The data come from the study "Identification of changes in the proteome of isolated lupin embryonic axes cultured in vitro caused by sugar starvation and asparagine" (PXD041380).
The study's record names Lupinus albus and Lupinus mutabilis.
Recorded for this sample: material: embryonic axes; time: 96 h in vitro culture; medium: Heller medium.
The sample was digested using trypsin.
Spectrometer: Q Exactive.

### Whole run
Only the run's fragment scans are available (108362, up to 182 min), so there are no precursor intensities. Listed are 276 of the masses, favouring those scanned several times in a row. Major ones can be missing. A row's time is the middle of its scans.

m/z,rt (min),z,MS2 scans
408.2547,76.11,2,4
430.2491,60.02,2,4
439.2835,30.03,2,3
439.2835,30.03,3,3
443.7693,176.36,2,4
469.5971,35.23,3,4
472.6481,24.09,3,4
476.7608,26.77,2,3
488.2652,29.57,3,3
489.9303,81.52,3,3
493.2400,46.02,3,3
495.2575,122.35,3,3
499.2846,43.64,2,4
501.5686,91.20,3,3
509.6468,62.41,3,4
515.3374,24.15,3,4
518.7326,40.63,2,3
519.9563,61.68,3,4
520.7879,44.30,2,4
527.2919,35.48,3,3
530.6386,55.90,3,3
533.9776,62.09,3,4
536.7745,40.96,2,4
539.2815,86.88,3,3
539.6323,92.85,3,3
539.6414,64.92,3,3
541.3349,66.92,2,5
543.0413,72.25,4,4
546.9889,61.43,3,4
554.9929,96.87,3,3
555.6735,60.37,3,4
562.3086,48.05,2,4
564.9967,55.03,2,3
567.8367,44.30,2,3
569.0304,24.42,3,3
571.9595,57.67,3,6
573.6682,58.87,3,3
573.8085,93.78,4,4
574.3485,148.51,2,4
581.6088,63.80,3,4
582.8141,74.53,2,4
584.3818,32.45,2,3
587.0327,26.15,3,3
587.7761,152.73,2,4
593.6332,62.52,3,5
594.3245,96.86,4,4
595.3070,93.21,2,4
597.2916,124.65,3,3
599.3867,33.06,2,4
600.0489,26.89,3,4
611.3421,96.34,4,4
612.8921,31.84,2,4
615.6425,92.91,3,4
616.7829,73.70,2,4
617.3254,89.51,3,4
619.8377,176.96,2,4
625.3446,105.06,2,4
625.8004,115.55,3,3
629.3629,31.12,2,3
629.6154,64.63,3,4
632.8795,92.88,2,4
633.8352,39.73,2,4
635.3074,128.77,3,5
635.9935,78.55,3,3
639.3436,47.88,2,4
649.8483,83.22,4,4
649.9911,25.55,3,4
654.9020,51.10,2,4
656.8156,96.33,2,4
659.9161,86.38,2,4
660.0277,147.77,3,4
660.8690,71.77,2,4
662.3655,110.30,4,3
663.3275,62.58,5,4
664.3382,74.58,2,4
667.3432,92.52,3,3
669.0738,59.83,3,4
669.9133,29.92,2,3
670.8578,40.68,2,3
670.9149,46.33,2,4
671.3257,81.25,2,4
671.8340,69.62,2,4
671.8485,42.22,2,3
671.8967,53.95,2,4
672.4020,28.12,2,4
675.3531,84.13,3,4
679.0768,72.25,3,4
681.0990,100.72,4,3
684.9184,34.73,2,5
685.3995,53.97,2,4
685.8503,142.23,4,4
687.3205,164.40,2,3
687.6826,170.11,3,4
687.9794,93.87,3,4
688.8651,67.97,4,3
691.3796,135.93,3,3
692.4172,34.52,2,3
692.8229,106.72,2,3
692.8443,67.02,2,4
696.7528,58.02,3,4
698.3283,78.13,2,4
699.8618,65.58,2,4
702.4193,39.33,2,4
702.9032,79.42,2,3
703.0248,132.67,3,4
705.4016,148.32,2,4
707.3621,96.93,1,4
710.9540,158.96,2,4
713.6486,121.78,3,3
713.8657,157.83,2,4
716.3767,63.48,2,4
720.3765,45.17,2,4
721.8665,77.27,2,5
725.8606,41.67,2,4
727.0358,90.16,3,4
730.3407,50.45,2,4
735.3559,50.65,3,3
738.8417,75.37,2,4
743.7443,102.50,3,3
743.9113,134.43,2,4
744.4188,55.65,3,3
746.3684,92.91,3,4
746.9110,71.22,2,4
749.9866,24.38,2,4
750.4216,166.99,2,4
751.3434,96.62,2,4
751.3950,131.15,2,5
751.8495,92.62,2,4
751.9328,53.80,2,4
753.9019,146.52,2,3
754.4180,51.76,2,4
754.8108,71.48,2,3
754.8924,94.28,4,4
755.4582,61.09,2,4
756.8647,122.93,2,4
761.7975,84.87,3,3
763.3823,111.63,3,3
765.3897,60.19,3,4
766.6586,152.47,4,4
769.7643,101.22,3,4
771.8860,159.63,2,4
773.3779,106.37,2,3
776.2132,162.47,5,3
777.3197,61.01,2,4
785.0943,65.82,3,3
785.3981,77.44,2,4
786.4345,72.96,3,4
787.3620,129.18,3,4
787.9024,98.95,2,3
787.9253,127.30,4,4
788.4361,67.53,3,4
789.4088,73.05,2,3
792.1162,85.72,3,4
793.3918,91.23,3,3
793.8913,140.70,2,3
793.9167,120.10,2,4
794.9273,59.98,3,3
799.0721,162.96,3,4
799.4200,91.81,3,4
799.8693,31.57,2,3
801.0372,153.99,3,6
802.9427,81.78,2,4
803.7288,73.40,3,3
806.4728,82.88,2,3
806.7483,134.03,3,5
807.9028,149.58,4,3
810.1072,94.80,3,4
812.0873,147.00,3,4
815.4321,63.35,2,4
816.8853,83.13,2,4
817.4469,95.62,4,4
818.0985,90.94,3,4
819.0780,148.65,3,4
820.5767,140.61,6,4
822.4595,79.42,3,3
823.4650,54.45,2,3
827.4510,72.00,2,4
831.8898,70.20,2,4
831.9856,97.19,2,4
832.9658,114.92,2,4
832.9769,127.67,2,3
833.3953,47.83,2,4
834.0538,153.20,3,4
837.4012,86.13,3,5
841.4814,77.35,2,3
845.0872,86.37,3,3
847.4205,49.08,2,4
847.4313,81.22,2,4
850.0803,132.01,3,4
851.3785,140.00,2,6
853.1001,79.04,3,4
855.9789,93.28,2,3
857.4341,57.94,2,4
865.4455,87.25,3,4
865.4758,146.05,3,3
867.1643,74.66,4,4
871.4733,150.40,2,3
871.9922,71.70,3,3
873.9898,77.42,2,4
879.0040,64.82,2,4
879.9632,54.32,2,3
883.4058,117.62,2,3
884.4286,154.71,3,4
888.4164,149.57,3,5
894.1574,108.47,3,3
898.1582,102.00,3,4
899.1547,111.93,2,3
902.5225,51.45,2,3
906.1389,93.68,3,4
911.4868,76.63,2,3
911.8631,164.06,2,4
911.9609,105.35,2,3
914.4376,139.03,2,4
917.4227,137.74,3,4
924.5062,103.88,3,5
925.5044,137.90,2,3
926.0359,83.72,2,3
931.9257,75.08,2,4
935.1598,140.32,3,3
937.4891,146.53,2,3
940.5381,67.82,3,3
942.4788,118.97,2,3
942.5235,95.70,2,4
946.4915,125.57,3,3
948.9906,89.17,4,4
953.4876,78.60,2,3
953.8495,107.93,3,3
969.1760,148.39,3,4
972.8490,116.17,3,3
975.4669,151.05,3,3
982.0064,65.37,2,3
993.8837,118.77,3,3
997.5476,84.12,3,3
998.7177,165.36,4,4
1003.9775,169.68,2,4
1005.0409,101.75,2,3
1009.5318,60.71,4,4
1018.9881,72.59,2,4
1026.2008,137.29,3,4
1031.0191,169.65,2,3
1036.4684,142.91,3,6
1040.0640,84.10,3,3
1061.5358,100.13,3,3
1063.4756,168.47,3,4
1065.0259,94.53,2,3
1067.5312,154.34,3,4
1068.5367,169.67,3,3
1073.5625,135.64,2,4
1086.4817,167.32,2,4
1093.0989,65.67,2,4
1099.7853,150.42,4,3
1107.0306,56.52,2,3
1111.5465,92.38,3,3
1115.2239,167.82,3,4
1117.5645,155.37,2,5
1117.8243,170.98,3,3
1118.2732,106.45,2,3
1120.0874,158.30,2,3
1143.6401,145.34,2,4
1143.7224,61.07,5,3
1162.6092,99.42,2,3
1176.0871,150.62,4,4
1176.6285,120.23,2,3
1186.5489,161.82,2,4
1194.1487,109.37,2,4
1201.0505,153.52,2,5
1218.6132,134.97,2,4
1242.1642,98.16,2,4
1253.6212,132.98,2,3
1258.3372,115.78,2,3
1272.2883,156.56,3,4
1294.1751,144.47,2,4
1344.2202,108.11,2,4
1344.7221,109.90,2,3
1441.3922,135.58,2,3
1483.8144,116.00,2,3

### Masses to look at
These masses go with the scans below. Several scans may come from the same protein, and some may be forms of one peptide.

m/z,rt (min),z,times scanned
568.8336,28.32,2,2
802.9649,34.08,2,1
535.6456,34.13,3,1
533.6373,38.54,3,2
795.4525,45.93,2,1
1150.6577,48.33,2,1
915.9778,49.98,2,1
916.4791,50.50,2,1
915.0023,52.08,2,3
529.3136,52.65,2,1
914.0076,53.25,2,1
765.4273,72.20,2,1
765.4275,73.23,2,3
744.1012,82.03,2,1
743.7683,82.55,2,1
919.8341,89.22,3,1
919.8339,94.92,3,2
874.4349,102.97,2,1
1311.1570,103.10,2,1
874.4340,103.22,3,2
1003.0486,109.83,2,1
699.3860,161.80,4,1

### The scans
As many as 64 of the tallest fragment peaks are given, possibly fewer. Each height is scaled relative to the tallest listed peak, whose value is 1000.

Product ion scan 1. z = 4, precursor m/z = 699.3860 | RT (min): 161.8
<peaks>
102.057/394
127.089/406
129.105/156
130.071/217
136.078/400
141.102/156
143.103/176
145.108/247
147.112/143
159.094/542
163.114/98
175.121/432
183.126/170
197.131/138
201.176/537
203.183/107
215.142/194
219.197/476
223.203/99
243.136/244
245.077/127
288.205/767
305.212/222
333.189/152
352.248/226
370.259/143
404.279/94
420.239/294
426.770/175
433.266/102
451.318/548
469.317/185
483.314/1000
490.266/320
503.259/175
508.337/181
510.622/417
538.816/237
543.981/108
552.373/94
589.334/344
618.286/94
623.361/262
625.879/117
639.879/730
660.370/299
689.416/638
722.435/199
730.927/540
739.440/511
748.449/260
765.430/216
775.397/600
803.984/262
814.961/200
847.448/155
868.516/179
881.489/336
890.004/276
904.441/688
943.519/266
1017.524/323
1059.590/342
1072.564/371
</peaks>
Ion assignments: nothing assigned
Candidate sequences: no reliable match

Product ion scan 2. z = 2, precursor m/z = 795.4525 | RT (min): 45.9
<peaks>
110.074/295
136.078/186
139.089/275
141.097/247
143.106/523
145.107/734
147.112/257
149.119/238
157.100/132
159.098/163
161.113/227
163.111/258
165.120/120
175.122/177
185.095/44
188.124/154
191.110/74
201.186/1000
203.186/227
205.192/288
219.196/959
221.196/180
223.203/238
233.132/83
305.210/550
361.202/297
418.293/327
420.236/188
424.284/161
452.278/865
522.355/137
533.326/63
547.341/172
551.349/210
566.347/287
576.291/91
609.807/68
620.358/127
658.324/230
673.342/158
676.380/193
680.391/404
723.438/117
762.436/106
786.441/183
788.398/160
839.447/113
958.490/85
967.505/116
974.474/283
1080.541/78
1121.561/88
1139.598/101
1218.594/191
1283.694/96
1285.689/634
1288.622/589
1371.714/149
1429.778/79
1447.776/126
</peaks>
Ion assignments: y2 +AK[iTRAQ8plex] at 522.36; b1 +[iTRAQ8plex]-L at 418.29; b2 +E at 547.34; b3 +E at 676.38; b4 +Y at 839.45; b5 +Q at 967.51; b7 +TA at 1139.60; p-H2O++ at 786.44; Imm-Y at 136.08
Candidate sequences: {"[iTRAQ8plex]-LEEYQTAK[iTRAQ8plex]": "good"}
Protein: Protein SGT1 homolog (Lalb_Chr21g0305291, A0A6A4NHY3, Lupinus albus)

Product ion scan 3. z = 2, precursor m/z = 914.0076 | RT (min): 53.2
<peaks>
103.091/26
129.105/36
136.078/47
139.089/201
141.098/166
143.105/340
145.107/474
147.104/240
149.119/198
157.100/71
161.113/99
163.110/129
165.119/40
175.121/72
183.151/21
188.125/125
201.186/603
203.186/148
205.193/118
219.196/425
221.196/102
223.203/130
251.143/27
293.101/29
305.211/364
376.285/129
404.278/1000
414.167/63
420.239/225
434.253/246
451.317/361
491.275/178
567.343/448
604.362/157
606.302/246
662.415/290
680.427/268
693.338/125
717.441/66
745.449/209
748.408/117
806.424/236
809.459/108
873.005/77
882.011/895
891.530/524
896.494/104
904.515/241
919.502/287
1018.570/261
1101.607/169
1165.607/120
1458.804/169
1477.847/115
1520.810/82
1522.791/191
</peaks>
Ion assignments: y1 +K[iTRAQ8plex] at 451.32; y3 +PN at 662.42; y4 +M[Oxidation] at 809.46; b1 +[iTRAQ8plex]-E at 434.25; b2 +G at 491.28; b3 +D at 606.30; b4 +S at 693.34; b5 +L at 806.42; b6 +L at 919.50; b7 +V at 1018.57; b8 +M[Oxidation] at 1165.61; y4-CH4SO at 745.45; b8-CH4SO at 1101.61; p-CH4SO++ at 882.01; intact tag at 305.21
Candidate sequences: {"[iTRAQ8plex]-EGDSLLVM[Oxidation]PNK[iTRAQ8plex]": "firm"}
Protein: Tr-type G domain-containing protein (Lalb_Chr05g0221891, A0A6A4QIV6, Lupinus albus)

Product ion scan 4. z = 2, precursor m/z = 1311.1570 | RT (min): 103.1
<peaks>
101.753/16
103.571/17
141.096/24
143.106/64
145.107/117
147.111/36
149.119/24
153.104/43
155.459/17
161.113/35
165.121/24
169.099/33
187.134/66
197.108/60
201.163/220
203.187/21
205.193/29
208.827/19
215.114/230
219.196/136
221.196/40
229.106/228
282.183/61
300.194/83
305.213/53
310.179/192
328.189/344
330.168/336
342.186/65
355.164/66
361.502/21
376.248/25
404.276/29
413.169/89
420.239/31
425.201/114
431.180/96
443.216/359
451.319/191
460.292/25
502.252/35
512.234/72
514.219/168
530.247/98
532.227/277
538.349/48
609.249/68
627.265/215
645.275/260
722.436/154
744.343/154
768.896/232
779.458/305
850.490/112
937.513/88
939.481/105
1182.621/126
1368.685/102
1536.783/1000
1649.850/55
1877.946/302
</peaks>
Ion assignments: y1 +K[iTRAQ8plex] at 451.32; y2 +S at 538.35; y4 +PS at 722.44; y5 +G at 779.46; y6 +A at 850.49; y17 at 1877.95; y17++ at 939.48; b3 +[Acetyl]-ATL at 328.19; b4 +D at 443.22; b5 +S at 530.25; b6 +D at 645.28; b7 +V at 744.34; b3-H2O at 310.18; b4-H2O at 425.20; b5-H2O at 512.23; b6-H2O at 627.27; a3 at 300.19; a5 at 502.25; internal PA at 169.10; internal IPA at 282.18; internal TLD at 330.17; internal MIP at 342.19; internal PAGE at 355.16; internal LDSD at 431.18; intact tag at 305.21
Candidate sequences: {"[Acetyl]-ATLDSDVAMIPAGEPSSSAGPSSK[iTRAQ8plex]": "good"}
Protein: Putative transcription factor C2H2 family (Lalb_Chr19g0135761, A0A6A4P0D0, Lupinus albus)

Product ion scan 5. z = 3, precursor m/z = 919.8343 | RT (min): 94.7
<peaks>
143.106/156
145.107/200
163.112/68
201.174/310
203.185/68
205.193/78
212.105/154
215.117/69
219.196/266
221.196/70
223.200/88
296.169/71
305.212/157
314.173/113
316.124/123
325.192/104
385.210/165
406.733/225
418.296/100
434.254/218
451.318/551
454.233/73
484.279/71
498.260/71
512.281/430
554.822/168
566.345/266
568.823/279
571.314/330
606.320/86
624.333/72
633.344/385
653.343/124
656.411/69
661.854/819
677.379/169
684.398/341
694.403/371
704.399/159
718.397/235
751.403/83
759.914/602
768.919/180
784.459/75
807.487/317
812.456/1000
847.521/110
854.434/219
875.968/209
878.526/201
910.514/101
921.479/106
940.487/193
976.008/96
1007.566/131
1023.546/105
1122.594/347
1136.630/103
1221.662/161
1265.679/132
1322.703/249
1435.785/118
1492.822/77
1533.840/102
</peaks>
Ion assignments: nothing assigned
Candidate sequences: no peptide assigned

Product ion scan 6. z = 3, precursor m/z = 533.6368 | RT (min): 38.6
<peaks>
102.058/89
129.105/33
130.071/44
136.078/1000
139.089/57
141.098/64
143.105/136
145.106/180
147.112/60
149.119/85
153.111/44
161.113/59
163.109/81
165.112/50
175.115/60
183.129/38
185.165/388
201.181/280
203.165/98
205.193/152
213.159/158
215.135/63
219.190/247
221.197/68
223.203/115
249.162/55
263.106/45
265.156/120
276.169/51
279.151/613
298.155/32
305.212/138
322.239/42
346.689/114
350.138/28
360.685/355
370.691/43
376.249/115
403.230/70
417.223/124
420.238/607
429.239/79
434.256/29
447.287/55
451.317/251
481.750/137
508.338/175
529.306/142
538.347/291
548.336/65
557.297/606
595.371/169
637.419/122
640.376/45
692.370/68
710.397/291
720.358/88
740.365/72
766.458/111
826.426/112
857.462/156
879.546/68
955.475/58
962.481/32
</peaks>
Ion assignments: y1 +K[iTRAQ8plex] at 451.32; y2 +S at 538.35; y3 +V at 637.42; y4 +E at 766.46; y5 +L at 879.55; b1 +[iTRAQ8plex]-D at 420.24; b2 +H at 557.30; b2++ at 279.15; b3 +Y at 720.36; b3++ at 360.69; b4++ +L at 417.22; b5 +E at 962.48; b5++ at 481.75; a2 at 529.31; a3 at 692.37; Imm-Y at 136.08; intact tag at 305.21
Candidate sequences: {"[iTRAQ8plex]-DHYLEVSK[iTRAQ8plex]": "firm"}
Protein: Putative mitochondrial glycoprotein (Lalb_Chr04g0248371, A0A6A5M953, Lupinus albus)

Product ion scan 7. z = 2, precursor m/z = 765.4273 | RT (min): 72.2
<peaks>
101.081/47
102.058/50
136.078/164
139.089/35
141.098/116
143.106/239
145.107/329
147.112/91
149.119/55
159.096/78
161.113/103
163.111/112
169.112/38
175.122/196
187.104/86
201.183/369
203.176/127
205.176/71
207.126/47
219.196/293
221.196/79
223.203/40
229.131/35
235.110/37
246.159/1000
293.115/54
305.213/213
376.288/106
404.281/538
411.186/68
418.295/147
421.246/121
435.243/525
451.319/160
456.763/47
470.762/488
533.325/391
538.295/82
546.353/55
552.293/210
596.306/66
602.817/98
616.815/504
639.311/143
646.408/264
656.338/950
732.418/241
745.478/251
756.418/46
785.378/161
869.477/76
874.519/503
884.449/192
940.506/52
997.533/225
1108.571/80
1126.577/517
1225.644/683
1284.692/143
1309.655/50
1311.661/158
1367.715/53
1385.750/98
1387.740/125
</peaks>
Ion assignments: y1 +R at 175.12; y2 +A at 246.16; y6 at 656.34; y7 +E at 785.38; y8 +V at 884.45; y9 +L at 997.53; y10 +E at 1126.58; b1 +[iTRAQ8plex]-V at 404.28; b2 +E at 533.33; b3 +L at 646.41; b4 +V at 745.48; b5 +E at 874.52; b9 at 1284.69; y2-NH3 at 229.13; y6-NH3 at 639.31; y10-H2O at 1108.57; a1 at 376.29; p-H2O++ at 756.42; internal PPTD at 411.19; intact tag at 305.21
Candidate sequences: {"[iTRAQ8plex]-VELVEPPTDAR": "firm"}
Protein: methionine--tRNA ligase (Lalb_Chr19g0139901, A0A6A4NRU0, Lupinus albus)

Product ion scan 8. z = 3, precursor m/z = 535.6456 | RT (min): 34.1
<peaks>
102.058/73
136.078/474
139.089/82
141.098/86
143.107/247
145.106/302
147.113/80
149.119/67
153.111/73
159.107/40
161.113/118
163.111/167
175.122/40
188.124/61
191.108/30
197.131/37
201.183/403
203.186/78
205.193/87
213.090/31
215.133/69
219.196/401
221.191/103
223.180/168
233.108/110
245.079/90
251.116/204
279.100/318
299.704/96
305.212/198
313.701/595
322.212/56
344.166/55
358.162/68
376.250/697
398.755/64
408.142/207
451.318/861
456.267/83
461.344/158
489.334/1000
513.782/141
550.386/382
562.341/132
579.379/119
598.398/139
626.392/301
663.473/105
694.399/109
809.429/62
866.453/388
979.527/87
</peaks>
Ion assignments: y1 +K[iTRAQ8plex] at 451.32; y2 +Q at 579.38; y3 +D at 694.40; y4 +D at 809.43; y5 +G at 866.45; y6 +I at 979.53; b1 +[iTRAQ8plex]-A at 376.25; b2 +L at 489.33; b3 +H at 626.39; b3++ at 313.70; b5++ +IG at 398.76; b6++ +D at 456.27; b7++ +D at 513.78; y2-NH3 at 562.34; a2 at 461.34; a3 at 598.40; intact tag at 305.21
Candidate sequences: {"[iTRAQ8plex]-ALHIGDDQK[iTRAQ8plex]": "firm"}
Protein: Haloacid dehalogenase-like hydrolase domain-containing protein 3 (LLUT_LOCUS19316, A0AAV1X923, Lupinus luteus)

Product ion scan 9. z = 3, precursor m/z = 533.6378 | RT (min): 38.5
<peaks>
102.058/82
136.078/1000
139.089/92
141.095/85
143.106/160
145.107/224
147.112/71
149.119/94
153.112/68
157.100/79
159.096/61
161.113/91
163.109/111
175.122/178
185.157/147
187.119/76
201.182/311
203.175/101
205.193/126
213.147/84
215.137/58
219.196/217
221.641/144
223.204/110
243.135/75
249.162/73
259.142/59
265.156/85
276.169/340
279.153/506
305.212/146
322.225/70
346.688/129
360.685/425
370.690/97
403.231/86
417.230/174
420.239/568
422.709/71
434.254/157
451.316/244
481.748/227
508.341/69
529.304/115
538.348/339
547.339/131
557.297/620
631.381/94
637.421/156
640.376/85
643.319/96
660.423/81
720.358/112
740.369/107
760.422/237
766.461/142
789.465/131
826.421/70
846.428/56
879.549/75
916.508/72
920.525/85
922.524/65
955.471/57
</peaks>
Same precursor as scan 6 and at about the same time. The peaks in common include that scan's b3++, b4++, b5++, y1, y2, y3, y4 and y5.
Ion assignments: y1 +K[iTRAQ8plex] at 451.32; y2 +S at 538.35; y3 +V at 637.42; y4 +E at 766.46; y5 +L at 879.55; b1 +[iTRAQ8plex]-D at 420.24; b2 +H at 557.30; b2++ at 279.15; b3 +Y at 720.36; b3++ at 360.69; b4++ +L at 417.23; b5++ +E at 481.75; a2 at 529.30; internal LE-CO at 215.14; internal LE at 243.14; Imm-Y at 136.08; intact tag at 305.21
Candidate sequences: {"[iTRAQ8plex]-DHYLEVSK[iTRAQ8plex]": "firm"}
Protein: Putative mitochondrial glycoprotein (Lalb_Chr04g0248371, A0A6A5M953, Lupinus albus)

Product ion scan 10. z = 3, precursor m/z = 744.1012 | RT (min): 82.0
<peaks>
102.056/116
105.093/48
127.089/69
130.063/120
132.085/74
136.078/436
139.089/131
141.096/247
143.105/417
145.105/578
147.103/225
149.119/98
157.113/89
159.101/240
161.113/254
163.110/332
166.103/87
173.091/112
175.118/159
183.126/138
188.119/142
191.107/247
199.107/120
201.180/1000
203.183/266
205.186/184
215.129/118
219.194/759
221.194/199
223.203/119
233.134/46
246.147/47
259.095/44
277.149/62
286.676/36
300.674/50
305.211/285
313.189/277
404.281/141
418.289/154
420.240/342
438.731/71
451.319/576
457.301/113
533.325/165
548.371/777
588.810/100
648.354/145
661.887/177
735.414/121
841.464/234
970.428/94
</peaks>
Ion assignments: y1 +K[iTRAQ8plex] at 451.32; y2 +P at 548.37; b1 +[iTRAQ8plex]-D at 420.24; b2 +L at 533.33; b3 +D at 648.35; b6++ +K[iTRAQ8plex]IE at 661.89; b9++ +FPD at 841.46; Imm-E at 102.06; intact tag at 305.21
Candidate sequences: {"[iTRAQ8plex]-DLDK[iTRAQ8plex]IEFPDPK[iTRAQ8plex] at M+1": "firm"}
Protein: Putative C2 domain-containing protein (Lalb_Chr15g0081901, A0A6A4P955, Lupinus albus)

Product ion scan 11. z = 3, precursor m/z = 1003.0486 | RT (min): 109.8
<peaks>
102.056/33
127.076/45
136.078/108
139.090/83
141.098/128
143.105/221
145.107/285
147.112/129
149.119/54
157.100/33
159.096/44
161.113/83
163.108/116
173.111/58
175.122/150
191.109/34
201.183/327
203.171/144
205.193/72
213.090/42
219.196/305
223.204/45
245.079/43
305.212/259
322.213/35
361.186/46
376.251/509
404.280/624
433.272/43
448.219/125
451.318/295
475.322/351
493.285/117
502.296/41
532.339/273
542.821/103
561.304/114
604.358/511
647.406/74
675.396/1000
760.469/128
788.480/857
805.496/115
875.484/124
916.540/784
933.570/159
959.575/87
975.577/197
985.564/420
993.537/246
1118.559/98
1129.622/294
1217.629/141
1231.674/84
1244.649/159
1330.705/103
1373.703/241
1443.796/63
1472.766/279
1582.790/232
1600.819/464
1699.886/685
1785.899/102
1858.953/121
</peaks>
Ion assignments: nothing assigned
Candidate sequences: no peptide assigned

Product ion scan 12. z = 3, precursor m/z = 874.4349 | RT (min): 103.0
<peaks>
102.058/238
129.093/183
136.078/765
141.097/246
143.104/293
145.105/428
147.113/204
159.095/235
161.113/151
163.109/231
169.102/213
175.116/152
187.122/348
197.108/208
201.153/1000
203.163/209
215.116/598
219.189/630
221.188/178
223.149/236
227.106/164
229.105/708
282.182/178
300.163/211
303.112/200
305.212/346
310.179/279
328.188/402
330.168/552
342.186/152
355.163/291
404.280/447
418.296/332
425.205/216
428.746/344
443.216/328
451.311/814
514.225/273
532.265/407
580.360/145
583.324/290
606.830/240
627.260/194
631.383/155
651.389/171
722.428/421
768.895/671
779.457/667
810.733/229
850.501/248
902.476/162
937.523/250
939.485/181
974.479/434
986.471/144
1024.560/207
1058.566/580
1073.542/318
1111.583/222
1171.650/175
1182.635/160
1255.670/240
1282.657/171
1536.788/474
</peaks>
Same neutral mass as scan 4, at another charge and at about the same time. The peaks in common include scan 4's b3, b4, y1, y4, y5, y6 and y17++.
Ion assignments: y1 +K[iTRAQ8plex] at 451.31; y4 +PSS at 722.43; y5 +G at 779.46; y6 +A at 850.50; y7 +S at 937.52; y8 +S at 1024.56; y9 +S at 1111.58; y17++ at 939.49; b3 +[Acetyl]-ATL at 328.19; b4 +D at 443.22; b3-H2O at 310.18; b4-H2O at 425.21; b6-H2O at 627.26; internal IPA at 282.18; internal TLD at 330.17; internal MIP at 342.19; internal PAGE at 355.16; intact tag at 305.21
Candidate sequences: {"[Acetyl]-ATLDSDVAMIPAGEPSSSAGPSSK[iTRAQ8plex]": "good"}
Protein: Putative transcription factor C2H2 family (Lalb_Chr19g0135761, A0A6A4P0D0, Lupinus albus)

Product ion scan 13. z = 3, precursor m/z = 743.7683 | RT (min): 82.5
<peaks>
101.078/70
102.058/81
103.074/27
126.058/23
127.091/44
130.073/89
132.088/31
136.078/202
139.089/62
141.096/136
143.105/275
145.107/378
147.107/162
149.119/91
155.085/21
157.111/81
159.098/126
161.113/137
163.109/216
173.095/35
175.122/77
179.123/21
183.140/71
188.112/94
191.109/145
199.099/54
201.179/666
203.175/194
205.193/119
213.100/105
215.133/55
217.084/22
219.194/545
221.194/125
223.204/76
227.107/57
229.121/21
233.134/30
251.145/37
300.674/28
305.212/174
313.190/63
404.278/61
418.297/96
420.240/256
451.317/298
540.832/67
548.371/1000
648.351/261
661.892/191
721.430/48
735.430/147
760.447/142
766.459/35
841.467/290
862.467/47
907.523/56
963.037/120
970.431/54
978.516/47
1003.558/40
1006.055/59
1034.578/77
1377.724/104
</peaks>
Ion assignments: y1 +K[iTRAQ8plex] at 451.32; y2 +P at 548.37; y4 +PD at 760.45; y5 +F at 907.52; b1 +[iTRAQ8plex]-D at 420.24; b3 +LD at 648.35; b4++ +K[iTRAQ8plex] at 540.83; b6++ +IE at 661.89; b7++ +F at 735.43; b9++ +PD at 841.47; intact tag at 305.21
Candidate sequences: {"[iTRAQ8plex]-DLDK[iTRAQ8plex]IEFPDPK[iTRAQ8plex]": "firm"}
Protein: Putative C2 domain-containing protein (Lalb_Chr15g0081901, A0A6A4P955, Lupinus albus)

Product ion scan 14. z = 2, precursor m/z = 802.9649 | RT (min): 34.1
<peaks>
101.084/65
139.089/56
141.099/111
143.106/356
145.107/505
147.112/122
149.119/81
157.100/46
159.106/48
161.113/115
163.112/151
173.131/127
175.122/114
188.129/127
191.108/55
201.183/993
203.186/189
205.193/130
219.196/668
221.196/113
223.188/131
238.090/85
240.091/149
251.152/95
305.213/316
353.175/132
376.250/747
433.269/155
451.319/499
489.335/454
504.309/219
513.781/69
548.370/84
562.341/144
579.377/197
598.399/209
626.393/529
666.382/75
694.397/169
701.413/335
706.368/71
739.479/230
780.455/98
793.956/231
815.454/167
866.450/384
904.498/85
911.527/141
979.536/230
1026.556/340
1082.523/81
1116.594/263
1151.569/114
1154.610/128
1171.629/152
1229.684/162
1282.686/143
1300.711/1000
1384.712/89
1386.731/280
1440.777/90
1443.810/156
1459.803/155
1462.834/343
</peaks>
The same neutral mass as scan 8, in a different charge state and at about the same time. Shared peaks include scan 8's b1, b2, b3, b7++, y1, y2, y5 and y6.
Ion assignments: y1 +K[iTRAQ8plex] at 451.32; y2 +Q at 579.38; y5 +GDD at 866.45; y6 +I at 979.54; y7 +H at 1116.59; y8 +L at 1229.68; b1 +[iTRAQ8plex]-A at 376.25; b2 +L at 489.34; b3 +H at 626.39; b4 +I at 739.48; b6 +GD at 911.53; b7 +D at 1026.56; b7++ at 513.78; b8 +Q at 1154.61; a3 at 598.40; p-H2O++ at 793.96; intact tag at 305.21
Candidate sequences: {"[iTRAQ8plex]-ALHIGDDQK[iTRAQ8plex]": "firm"}
Protein: Haloacid dehalogenase-like hydrolase domain-containing protein 3 (LLUT_LOCUS19316, A0AAV1X923, Lupinus luteus)

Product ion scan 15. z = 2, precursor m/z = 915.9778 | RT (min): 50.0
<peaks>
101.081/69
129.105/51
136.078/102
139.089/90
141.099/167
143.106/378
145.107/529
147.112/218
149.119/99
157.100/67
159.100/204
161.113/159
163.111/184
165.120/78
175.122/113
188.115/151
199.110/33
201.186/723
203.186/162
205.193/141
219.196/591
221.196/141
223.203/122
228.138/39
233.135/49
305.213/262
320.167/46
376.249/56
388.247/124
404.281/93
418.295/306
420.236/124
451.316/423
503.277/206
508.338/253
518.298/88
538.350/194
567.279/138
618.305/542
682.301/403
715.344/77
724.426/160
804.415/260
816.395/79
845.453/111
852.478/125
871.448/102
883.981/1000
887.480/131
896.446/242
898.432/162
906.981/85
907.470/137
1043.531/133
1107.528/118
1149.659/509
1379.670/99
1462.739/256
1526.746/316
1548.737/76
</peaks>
Ion assignments: y1 +K[iTRAQ8plex] at 451.32; y2 +S at 538.35; y3 +W at 724.43; y4 +Q at 852.48; y7 +PTV at 1149.66; b2 +[iTRAQ8plex]-M[Oxidation]D at 567.28; b3 +D at 682.30; b7 at 1107.53; y6-NH3++ at 518.30; b2-CH4SO at 503.28; b3-CH4SO at 618.31; b7-CH4SO at 1043.53; p-CH4SO++ at 883.98; p-H2O++ at 906.98; p-NH3++ at 907.47; intact tag at 305.21
Candidate sequences: {"[iTRAQ8plex]-M[Oxidation]DDPTVQWSK[iTRAQ8plex]": "firm"}
Protein: Tr-type G domain-containing protein (Lalb_Chr05g0221891, A0A6A4QIV6, Lupinus albus)

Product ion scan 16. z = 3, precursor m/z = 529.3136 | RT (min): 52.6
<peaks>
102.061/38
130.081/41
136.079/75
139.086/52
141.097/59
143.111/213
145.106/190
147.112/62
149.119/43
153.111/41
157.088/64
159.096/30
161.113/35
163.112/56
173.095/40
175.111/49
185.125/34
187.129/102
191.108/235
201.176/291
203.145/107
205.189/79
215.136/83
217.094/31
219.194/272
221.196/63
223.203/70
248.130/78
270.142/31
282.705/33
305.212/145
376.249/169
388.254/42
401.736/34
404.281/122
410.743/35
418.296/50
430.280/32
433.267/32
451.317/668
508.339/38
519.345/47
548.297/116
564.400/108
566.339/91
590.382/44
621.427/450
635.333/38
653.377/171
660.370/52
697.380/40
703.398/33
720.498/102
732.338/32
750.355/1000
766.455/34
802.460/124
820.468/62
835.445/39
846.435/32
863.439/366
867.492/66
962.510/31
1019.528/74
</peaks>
Ion assignments: y1 +K[iTRAQ8plex] at 451.32; y2 +D at 566.34; y3 +S at 653.38; y4 +L at 766.46; y5 +T at 867.49; b1 +[iTRAQ8plex]-V at 404.28; b5 at 820.47; b5-H2O at 802.46; intact tag at 305.21
Candidate sequences: {"[iTRAQ8plex]-VTDVTLSDK[iTRAQ8plex]": "good"}
Protein: Patellin-3 (LLUT_LOCUS20833, A0AAV1XDP5, Lupinus luteus)

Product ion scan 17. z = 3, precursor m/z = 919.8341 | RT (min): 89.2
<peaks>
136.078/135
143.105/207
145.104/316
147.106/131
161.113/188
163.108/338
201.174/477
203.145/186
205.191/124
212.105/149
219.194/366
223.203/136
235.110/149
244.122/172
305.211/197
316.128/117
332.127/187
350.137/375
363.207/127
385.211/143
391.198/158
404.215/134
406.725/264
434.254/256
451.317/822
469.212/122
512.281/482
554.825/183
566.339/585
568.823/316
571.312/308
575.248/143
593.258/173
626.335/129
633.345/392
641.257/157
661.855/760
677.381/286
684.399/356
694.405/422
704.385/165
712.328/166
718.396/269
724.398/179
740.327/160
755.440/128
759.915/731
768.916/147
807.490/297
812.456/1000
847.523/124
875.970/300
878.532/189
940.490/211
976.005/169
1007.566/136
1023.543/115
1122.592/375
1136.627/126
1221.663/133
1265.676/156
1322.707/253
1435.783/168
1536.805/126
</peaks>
Ion assignments: nothing assigned
Candidate sequences: no peptide assigned

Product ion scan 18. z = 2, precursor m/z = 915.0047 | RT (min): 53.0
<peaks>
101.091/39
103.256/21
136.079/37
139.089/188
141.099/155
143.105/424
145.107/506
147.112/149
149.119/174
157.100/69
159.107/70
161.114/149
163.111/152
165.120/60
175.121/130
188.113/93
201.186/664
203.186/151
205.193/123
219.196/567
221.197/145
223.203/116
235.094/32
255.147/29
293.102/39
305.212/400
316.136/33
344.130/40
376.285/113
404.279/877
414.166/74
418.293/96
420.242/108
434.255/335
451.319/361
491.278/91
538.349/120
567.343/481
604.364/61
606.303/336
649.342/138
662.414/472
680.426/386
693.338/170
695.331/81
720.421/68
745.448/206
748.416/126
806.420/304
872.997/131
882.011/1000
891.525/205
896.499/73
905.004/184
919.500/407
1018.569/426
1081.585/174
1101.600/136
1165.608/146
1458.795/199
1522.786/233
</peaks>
Ion assignments: y1 +K[iTRAQ8plex] at 451.32; y3 +PN at 662.41; b1 +[iTRAQ8plex]-E at 434.26; b2 +G at 491.28; b3 +D at 606.30; b4 +S at 693.34; b5 +L at 806.42; b6 +L at 919.50; b7 +V at 1018.57; b8 +M[Oxidation] at 1165.61; y4-CH4SO at 745.45; p-CH4SO++ at 882.01; p-H2O++ at 905.00; intact tag at 305.21
Candidate sequences: {"[iTRAQ8plex]-EGDSLLVM[Oxidation]PNK[iTRAQ8plex] at M+2": "good"}
Protein: Tr-type G domain-containing protein (Lalb_Chr05g0221891, A0A6A4QIV6, Lupinus albus)

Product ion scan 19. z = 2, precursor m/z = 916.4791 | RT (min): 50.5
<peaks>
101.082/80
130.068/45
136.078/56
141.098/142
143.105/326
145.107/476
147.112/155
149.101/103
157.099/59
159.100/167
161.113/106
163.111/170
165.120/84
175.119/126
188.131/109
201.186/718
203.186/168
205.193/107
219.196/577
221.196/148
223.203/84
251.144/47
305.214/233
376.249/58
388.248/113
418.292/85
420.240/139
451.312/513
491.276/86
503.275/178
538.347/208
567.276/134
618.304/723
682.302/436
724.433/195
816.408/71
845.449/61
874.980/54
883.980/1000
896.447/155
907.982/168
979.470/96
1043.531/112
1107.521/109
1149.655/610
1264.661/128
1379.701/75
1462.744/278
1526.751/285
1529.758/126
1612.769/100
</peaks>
Ion assignments: y1 +K[iTRAQ8plex] at 451.31; y2 +S at 538.35; y3 +W at 724.43; y7 at 1149.66; y8 +D at 1264.66; y9 +D at 1379.70; b2 +[iTRAQ8plex]-M[Oxidation]D at 567.28; b3 +D at 682.30; b6 +PTV at 979.47; b7 +Q at 1107.52; b2-CH4SO at 503.28; b3-CH4SO at 618.30; b7-CH4SO at 1043.53; p-CH4SO++ at 883.98; intact tag at 305.21
Candidate sequences: {"[iTRAQ8plex]-M[Oxidation]DDPTVQWSK[iTRAQ8plex] at M+1": "firm"}
Protein: Tr-type G domain-containing protein (Lalb_Chr05g0221891, A0A6A4QIV6, Lupinus albus)

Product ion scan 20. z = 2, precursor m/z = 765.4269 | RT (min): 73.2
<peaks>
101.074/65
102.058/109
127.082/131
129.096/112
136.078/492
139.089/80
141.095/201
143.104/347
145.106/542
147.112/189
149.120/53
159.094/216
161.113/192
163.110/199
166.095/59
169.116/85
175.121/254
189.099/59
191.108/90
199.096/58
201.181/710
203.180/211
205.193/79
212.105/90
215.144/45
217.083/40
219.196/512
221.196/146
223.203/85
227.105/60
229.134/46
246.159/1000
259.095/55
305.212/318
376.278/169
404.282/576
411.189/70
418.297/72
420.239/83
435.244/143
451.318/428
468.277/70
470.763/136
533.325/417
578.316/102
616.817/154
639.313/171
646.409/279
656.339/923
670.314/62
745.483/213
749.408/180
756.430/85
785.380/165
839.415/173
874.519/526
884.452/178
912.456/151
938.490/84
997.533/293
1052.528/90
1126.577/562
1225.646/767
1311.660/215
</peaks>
Same precursor as scan 7. Recurring here: that scan's b5, y1, y2, y6, y7, y8, y9 and y10.
Ion assignments: y1 +R at 175.12; y2 +A at 246.16; y6 at 656.34; y7 +E at 785.38; y8 +V at 884.45; y9 +L at 997.53; y10 +E at 1126.58; b1 +[iTRAQ8plex]-V at 404.28; b2 +E at 533.33; b3 +L at 646.41; b4 +V at 745.48; b5 +E at 874.52; y6-NH3 at 639.31; p-H2O++ at 756.43; internal PPTD at 411.19; intact tag at 305.21
Candidate sequences: {"[iTRAQ8plex]-VELVEPPTDAR": "firm"}
Protein: methionine--tRNA ligase (Lalb_Chr19g0139901, A0A6A4NRU0, Lupinus albus)

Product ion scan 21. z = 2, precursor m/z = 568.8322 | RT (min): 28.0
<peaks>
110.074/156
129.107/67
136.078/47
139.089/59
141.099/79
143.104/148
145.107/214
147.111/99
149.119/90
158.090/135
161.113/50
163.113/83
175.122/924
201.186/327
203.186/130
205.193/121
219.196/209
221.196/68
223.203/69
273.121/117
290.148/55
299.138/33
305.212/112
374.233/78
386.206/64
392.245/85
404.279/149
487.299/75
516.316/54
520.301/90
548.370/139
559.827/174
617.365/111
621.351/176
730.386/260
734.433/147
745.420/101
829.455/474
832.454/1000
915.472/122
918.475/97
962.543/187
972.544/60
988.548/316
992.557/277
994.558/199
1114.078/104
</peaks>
Ion assignments: y1 +R at 175.12; y2 +D at 290.15; y4 +II at 516.32; y5 +T at 617.37; y6 +Q at 745.42; b1 +[iTRAQ8plex]-S at 392.25; b2 +Q at 520.30; b3 +T at 621.35; b4 +I at 734.43; b6 +ID at 962.54; y1-NH3 at 158.09; y2-NH3 at 273.12; y3-NH3 at 386.21; p-H2O++ at 559.83; intact tag at 305.21
Candidate sequences: {"[iTRAQ8plex]-SQTIIDR": "firm"}
Protein: glucan endo-1,3-beta-D-glucosidase (LLUT_LOCUS14668, A0AAV1WWG1, Lupinus luteus)

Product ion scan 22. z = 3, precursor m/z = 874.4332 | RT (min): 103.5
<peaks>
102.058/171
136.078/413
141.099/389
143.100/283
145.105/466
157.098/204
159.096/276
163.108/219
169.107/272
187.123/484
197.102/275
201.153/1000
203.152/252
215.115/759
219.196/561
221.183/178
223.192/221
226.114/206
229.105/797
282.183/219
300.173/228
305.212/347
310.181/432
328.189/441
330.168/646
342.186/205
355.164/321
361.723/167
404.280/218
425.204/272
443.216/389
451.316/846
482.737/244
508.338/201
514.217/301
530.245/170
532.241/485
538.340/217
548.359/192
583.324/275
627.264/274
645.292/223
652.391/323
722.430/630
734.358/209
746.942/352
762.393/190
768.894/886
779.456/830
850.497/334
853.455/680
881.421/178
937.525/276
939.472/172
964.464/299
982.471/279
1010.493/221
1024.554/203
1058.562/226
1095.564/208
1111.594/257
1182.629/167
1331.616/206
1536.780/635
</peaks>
The same precursor as scan 12. Recurring here: that scan's y1, y4, y5, y6, y7, y8, y9 and y17++.
Ion assignments: y1 +K[iTRAQ8plex] at 451.32; y2 +S at 538.34; y4 +PS at 722.43; y4++ at 361.72; y5 +G at 779.46; y6 +A at 850.50; y7 +S at 937.53; y8 +S at 1024.55; y9 +S at 1111.59; y17++ at 939.47; b3 +[Acetyl]-ATL at 328.19; b4 +D at 443.22; b5 +S at 530.25; b3-H2O at 310.18; b4-H2O at 425.20; b6-H2O at 627.26; internal IPA at 282.18; internal TLD at 330.17; internal MIP at 342.19; intact tag at 305.21
Candidate sequences: {"[Acetyl]-ATLDSDVAMIPAGEPSSSAGPSSK[iTRAQ8plex]": "firm"}
Protein: Putative transcription factor C2H2 family (Lalb_Chr19g0135761, A0A6A4P0D0, Lupinus albus)

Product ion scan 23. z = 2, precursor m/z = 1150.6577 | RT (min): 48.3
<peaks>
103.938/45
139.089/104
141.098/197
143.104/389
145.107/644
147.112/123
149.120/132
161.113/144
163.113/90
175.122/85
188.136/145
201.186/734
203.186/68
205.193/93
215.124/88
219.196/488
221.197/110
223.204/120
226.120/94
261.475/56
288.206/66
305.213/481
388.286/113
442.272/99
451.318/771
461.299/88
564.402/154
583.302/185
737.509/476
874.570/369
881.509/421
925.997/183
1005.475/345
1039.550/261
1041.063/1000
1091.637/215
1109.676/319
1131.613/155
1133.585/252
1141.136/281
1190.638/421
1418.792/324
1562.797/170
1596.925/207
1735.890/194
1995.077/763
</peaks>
Ion assignments: y1 +K[iTRAQ8plex] at 451.32; y2 +L at 564.40; y5 +GME at 881.51; y8 +PPD at 1190.64; y12 at 1562.80; b1 +[iTRAQ8plex]-K[iTRAQ8plex] at 737.51; b5 at 1109.68; b8 +PPD at 1418.79; b11 +GME at 1735.89; p-H2O++ at 1141.14; intact tag at 305.21
Candidate sequences: {"[iTRAQ8plex]-K[iTRAQ8plex]VEGSPPDGMELK[iTRAQ8plex] at M+1": "fair"}
Protein: Protein SGT1 homolog (Lalb_Chr21g0305291, A0A6A4NHY3, Lupinus albus), if the peptide is right

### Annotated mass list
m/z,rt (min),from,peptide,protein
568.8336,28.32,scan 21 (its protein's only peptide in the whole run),[iTRAQ8plex]-SQTIIDR,"glucan endo-1,3-beta-D-glucosidase (A0AAV1WWG1) (rests on one peptide)"
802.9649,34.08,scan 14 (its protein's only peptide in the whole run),[iTRAQ8plex]-ALHIGDDQK[iTRAQ8plex],Haloacid dehalogenase-like hydrolase domain-containing protein 3 (A0AAV1X923) (rests on one peptide)
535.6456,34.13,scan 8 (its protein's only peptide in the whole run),[iTRAQ8plex]-ALHIGDDQK[iTRAQ8plex],Haloacid dehalogenase-like hydrolase domain-containing protein 3 (A0AAV1X923) (rests on one peptide)
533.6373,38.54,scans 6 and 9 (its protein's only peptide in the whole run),[iTRAQ8plex]-DHYLEVSK[iTRAQ8plex],Putative mitochondrial glycoprotein (A0A6A5M953) (rests on one peptide)
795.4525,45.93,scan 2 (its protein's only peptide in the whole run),[iTRAQ8plex]-LEEYQTAK[iTRAQ8plex],Protein SGT1 homolog (A0A6A4NHY3) (rests on one peptide)
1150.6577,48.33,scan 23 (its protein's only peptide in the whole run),[iTRAQ8plex]-K[iTRAQ8plex]VEGSPPDGMELK[iTRAQ8plex] at M+1 (uncertain),"Protein SGT1 homolog (A0A6A4NHY3), if the peptide is right (rests on one peptide)"
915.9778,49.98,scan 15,[iTRAQ8plex]-M[Oxidation]DDPTVQWSK[iTRAQ8plex],Tr-type G domain-containing protein (A0A6A4QIV6)
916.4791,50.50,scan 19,[iTRAQ8plex]-M[Oxidation]DDPTVQWSK[iTRAQ8plex] at M+1,Tr-type G domain-containing protein (A0A6A4QIV6)
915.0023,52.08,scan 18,[iTRAQ8plex]-EGDSLLVM[Oxidation]PNK[iTRAQ8plex] at M+2,Tr-type G domain-containing protein (A0A6A4QIV6)
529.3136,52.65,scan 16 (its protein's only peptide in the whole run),[iTRAQ8plex]-VTDVTLSDK[iTRAQ8plex],Patellin-3 (A0AAV1XDP5) (rests on one peptide)
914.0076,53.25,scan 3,[iTRAQ8plex]-EGDSLLVM[Oxidation]PNK[iTRAQ8plex],Tr-type G domain-containing protein (A0A6A4QIV6)
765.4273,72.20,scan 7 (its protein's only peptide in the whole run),[iTRAQ8plex]-VELVEPPTDAR,methionine--tRNA ligase (A0A6A4NRU0) (rests on one peptide)
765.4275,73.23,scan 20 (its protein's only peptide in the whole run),[iTRAQ8plex]-VELVEPPTDAR,methionine--tRNA ligase (A0A6A4NRU0) (rests on one peptide)
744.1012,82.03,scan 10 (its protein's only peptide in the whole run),[iTRAQ8plex]-DLDK[iTRAQ8plex]IEFPDPK[iTRAQ8plex] at M+1,Putative C2 domain-containing protein (A0A6A4P955) (rests on one peptide)
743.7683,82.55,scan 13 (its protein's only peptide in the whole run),[iTRAQ8plex]-DLDK[iTRAQ8plex]IEFPDPK[iTRAQ8plex],Putative C2 domain-containing protein (A0A6A4P955) (rests on one peptide)
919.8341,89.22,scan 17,unknown,-
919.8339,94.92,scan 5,unknown,-
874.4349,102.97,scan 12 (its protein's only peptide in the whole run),[Acetyl]-ATLDSDVAMIPAGEPSSSAGPSSK[iTRAQ8plex],Putative transcription factor C2H2 family (A0A6A4P0D0) (rests on one peptide)
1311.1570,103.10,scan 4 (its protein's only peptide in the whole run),[Acetyl]-ATLDSDVAMIPAGEPSSSAGPSSK[iTRAQ8plex],Putative transcription factor C2H2 family (A0A6A4P0D0) (rests on one peptide)
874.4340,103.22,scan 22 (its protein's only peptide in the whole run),[Acetyl]-ATLDSDVAMIPAGEPSSSAGPSSK[iTRAQ8plex],Putative transcription factor C2H2 family (A0A6A4P0D0) (rests on one peptide)
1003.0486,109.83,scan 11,unknown,-
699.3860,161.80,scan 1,unknown,-

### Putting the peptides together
- Scans 3, 15, 18 and 19: 2 peptides of Tr-type G domain-containing protein (Lalb_Chr05g0221891, A0A6A4QIV6, Lupinus albus). These scans cover residues 226-235 and 334-344 of its 502 residues.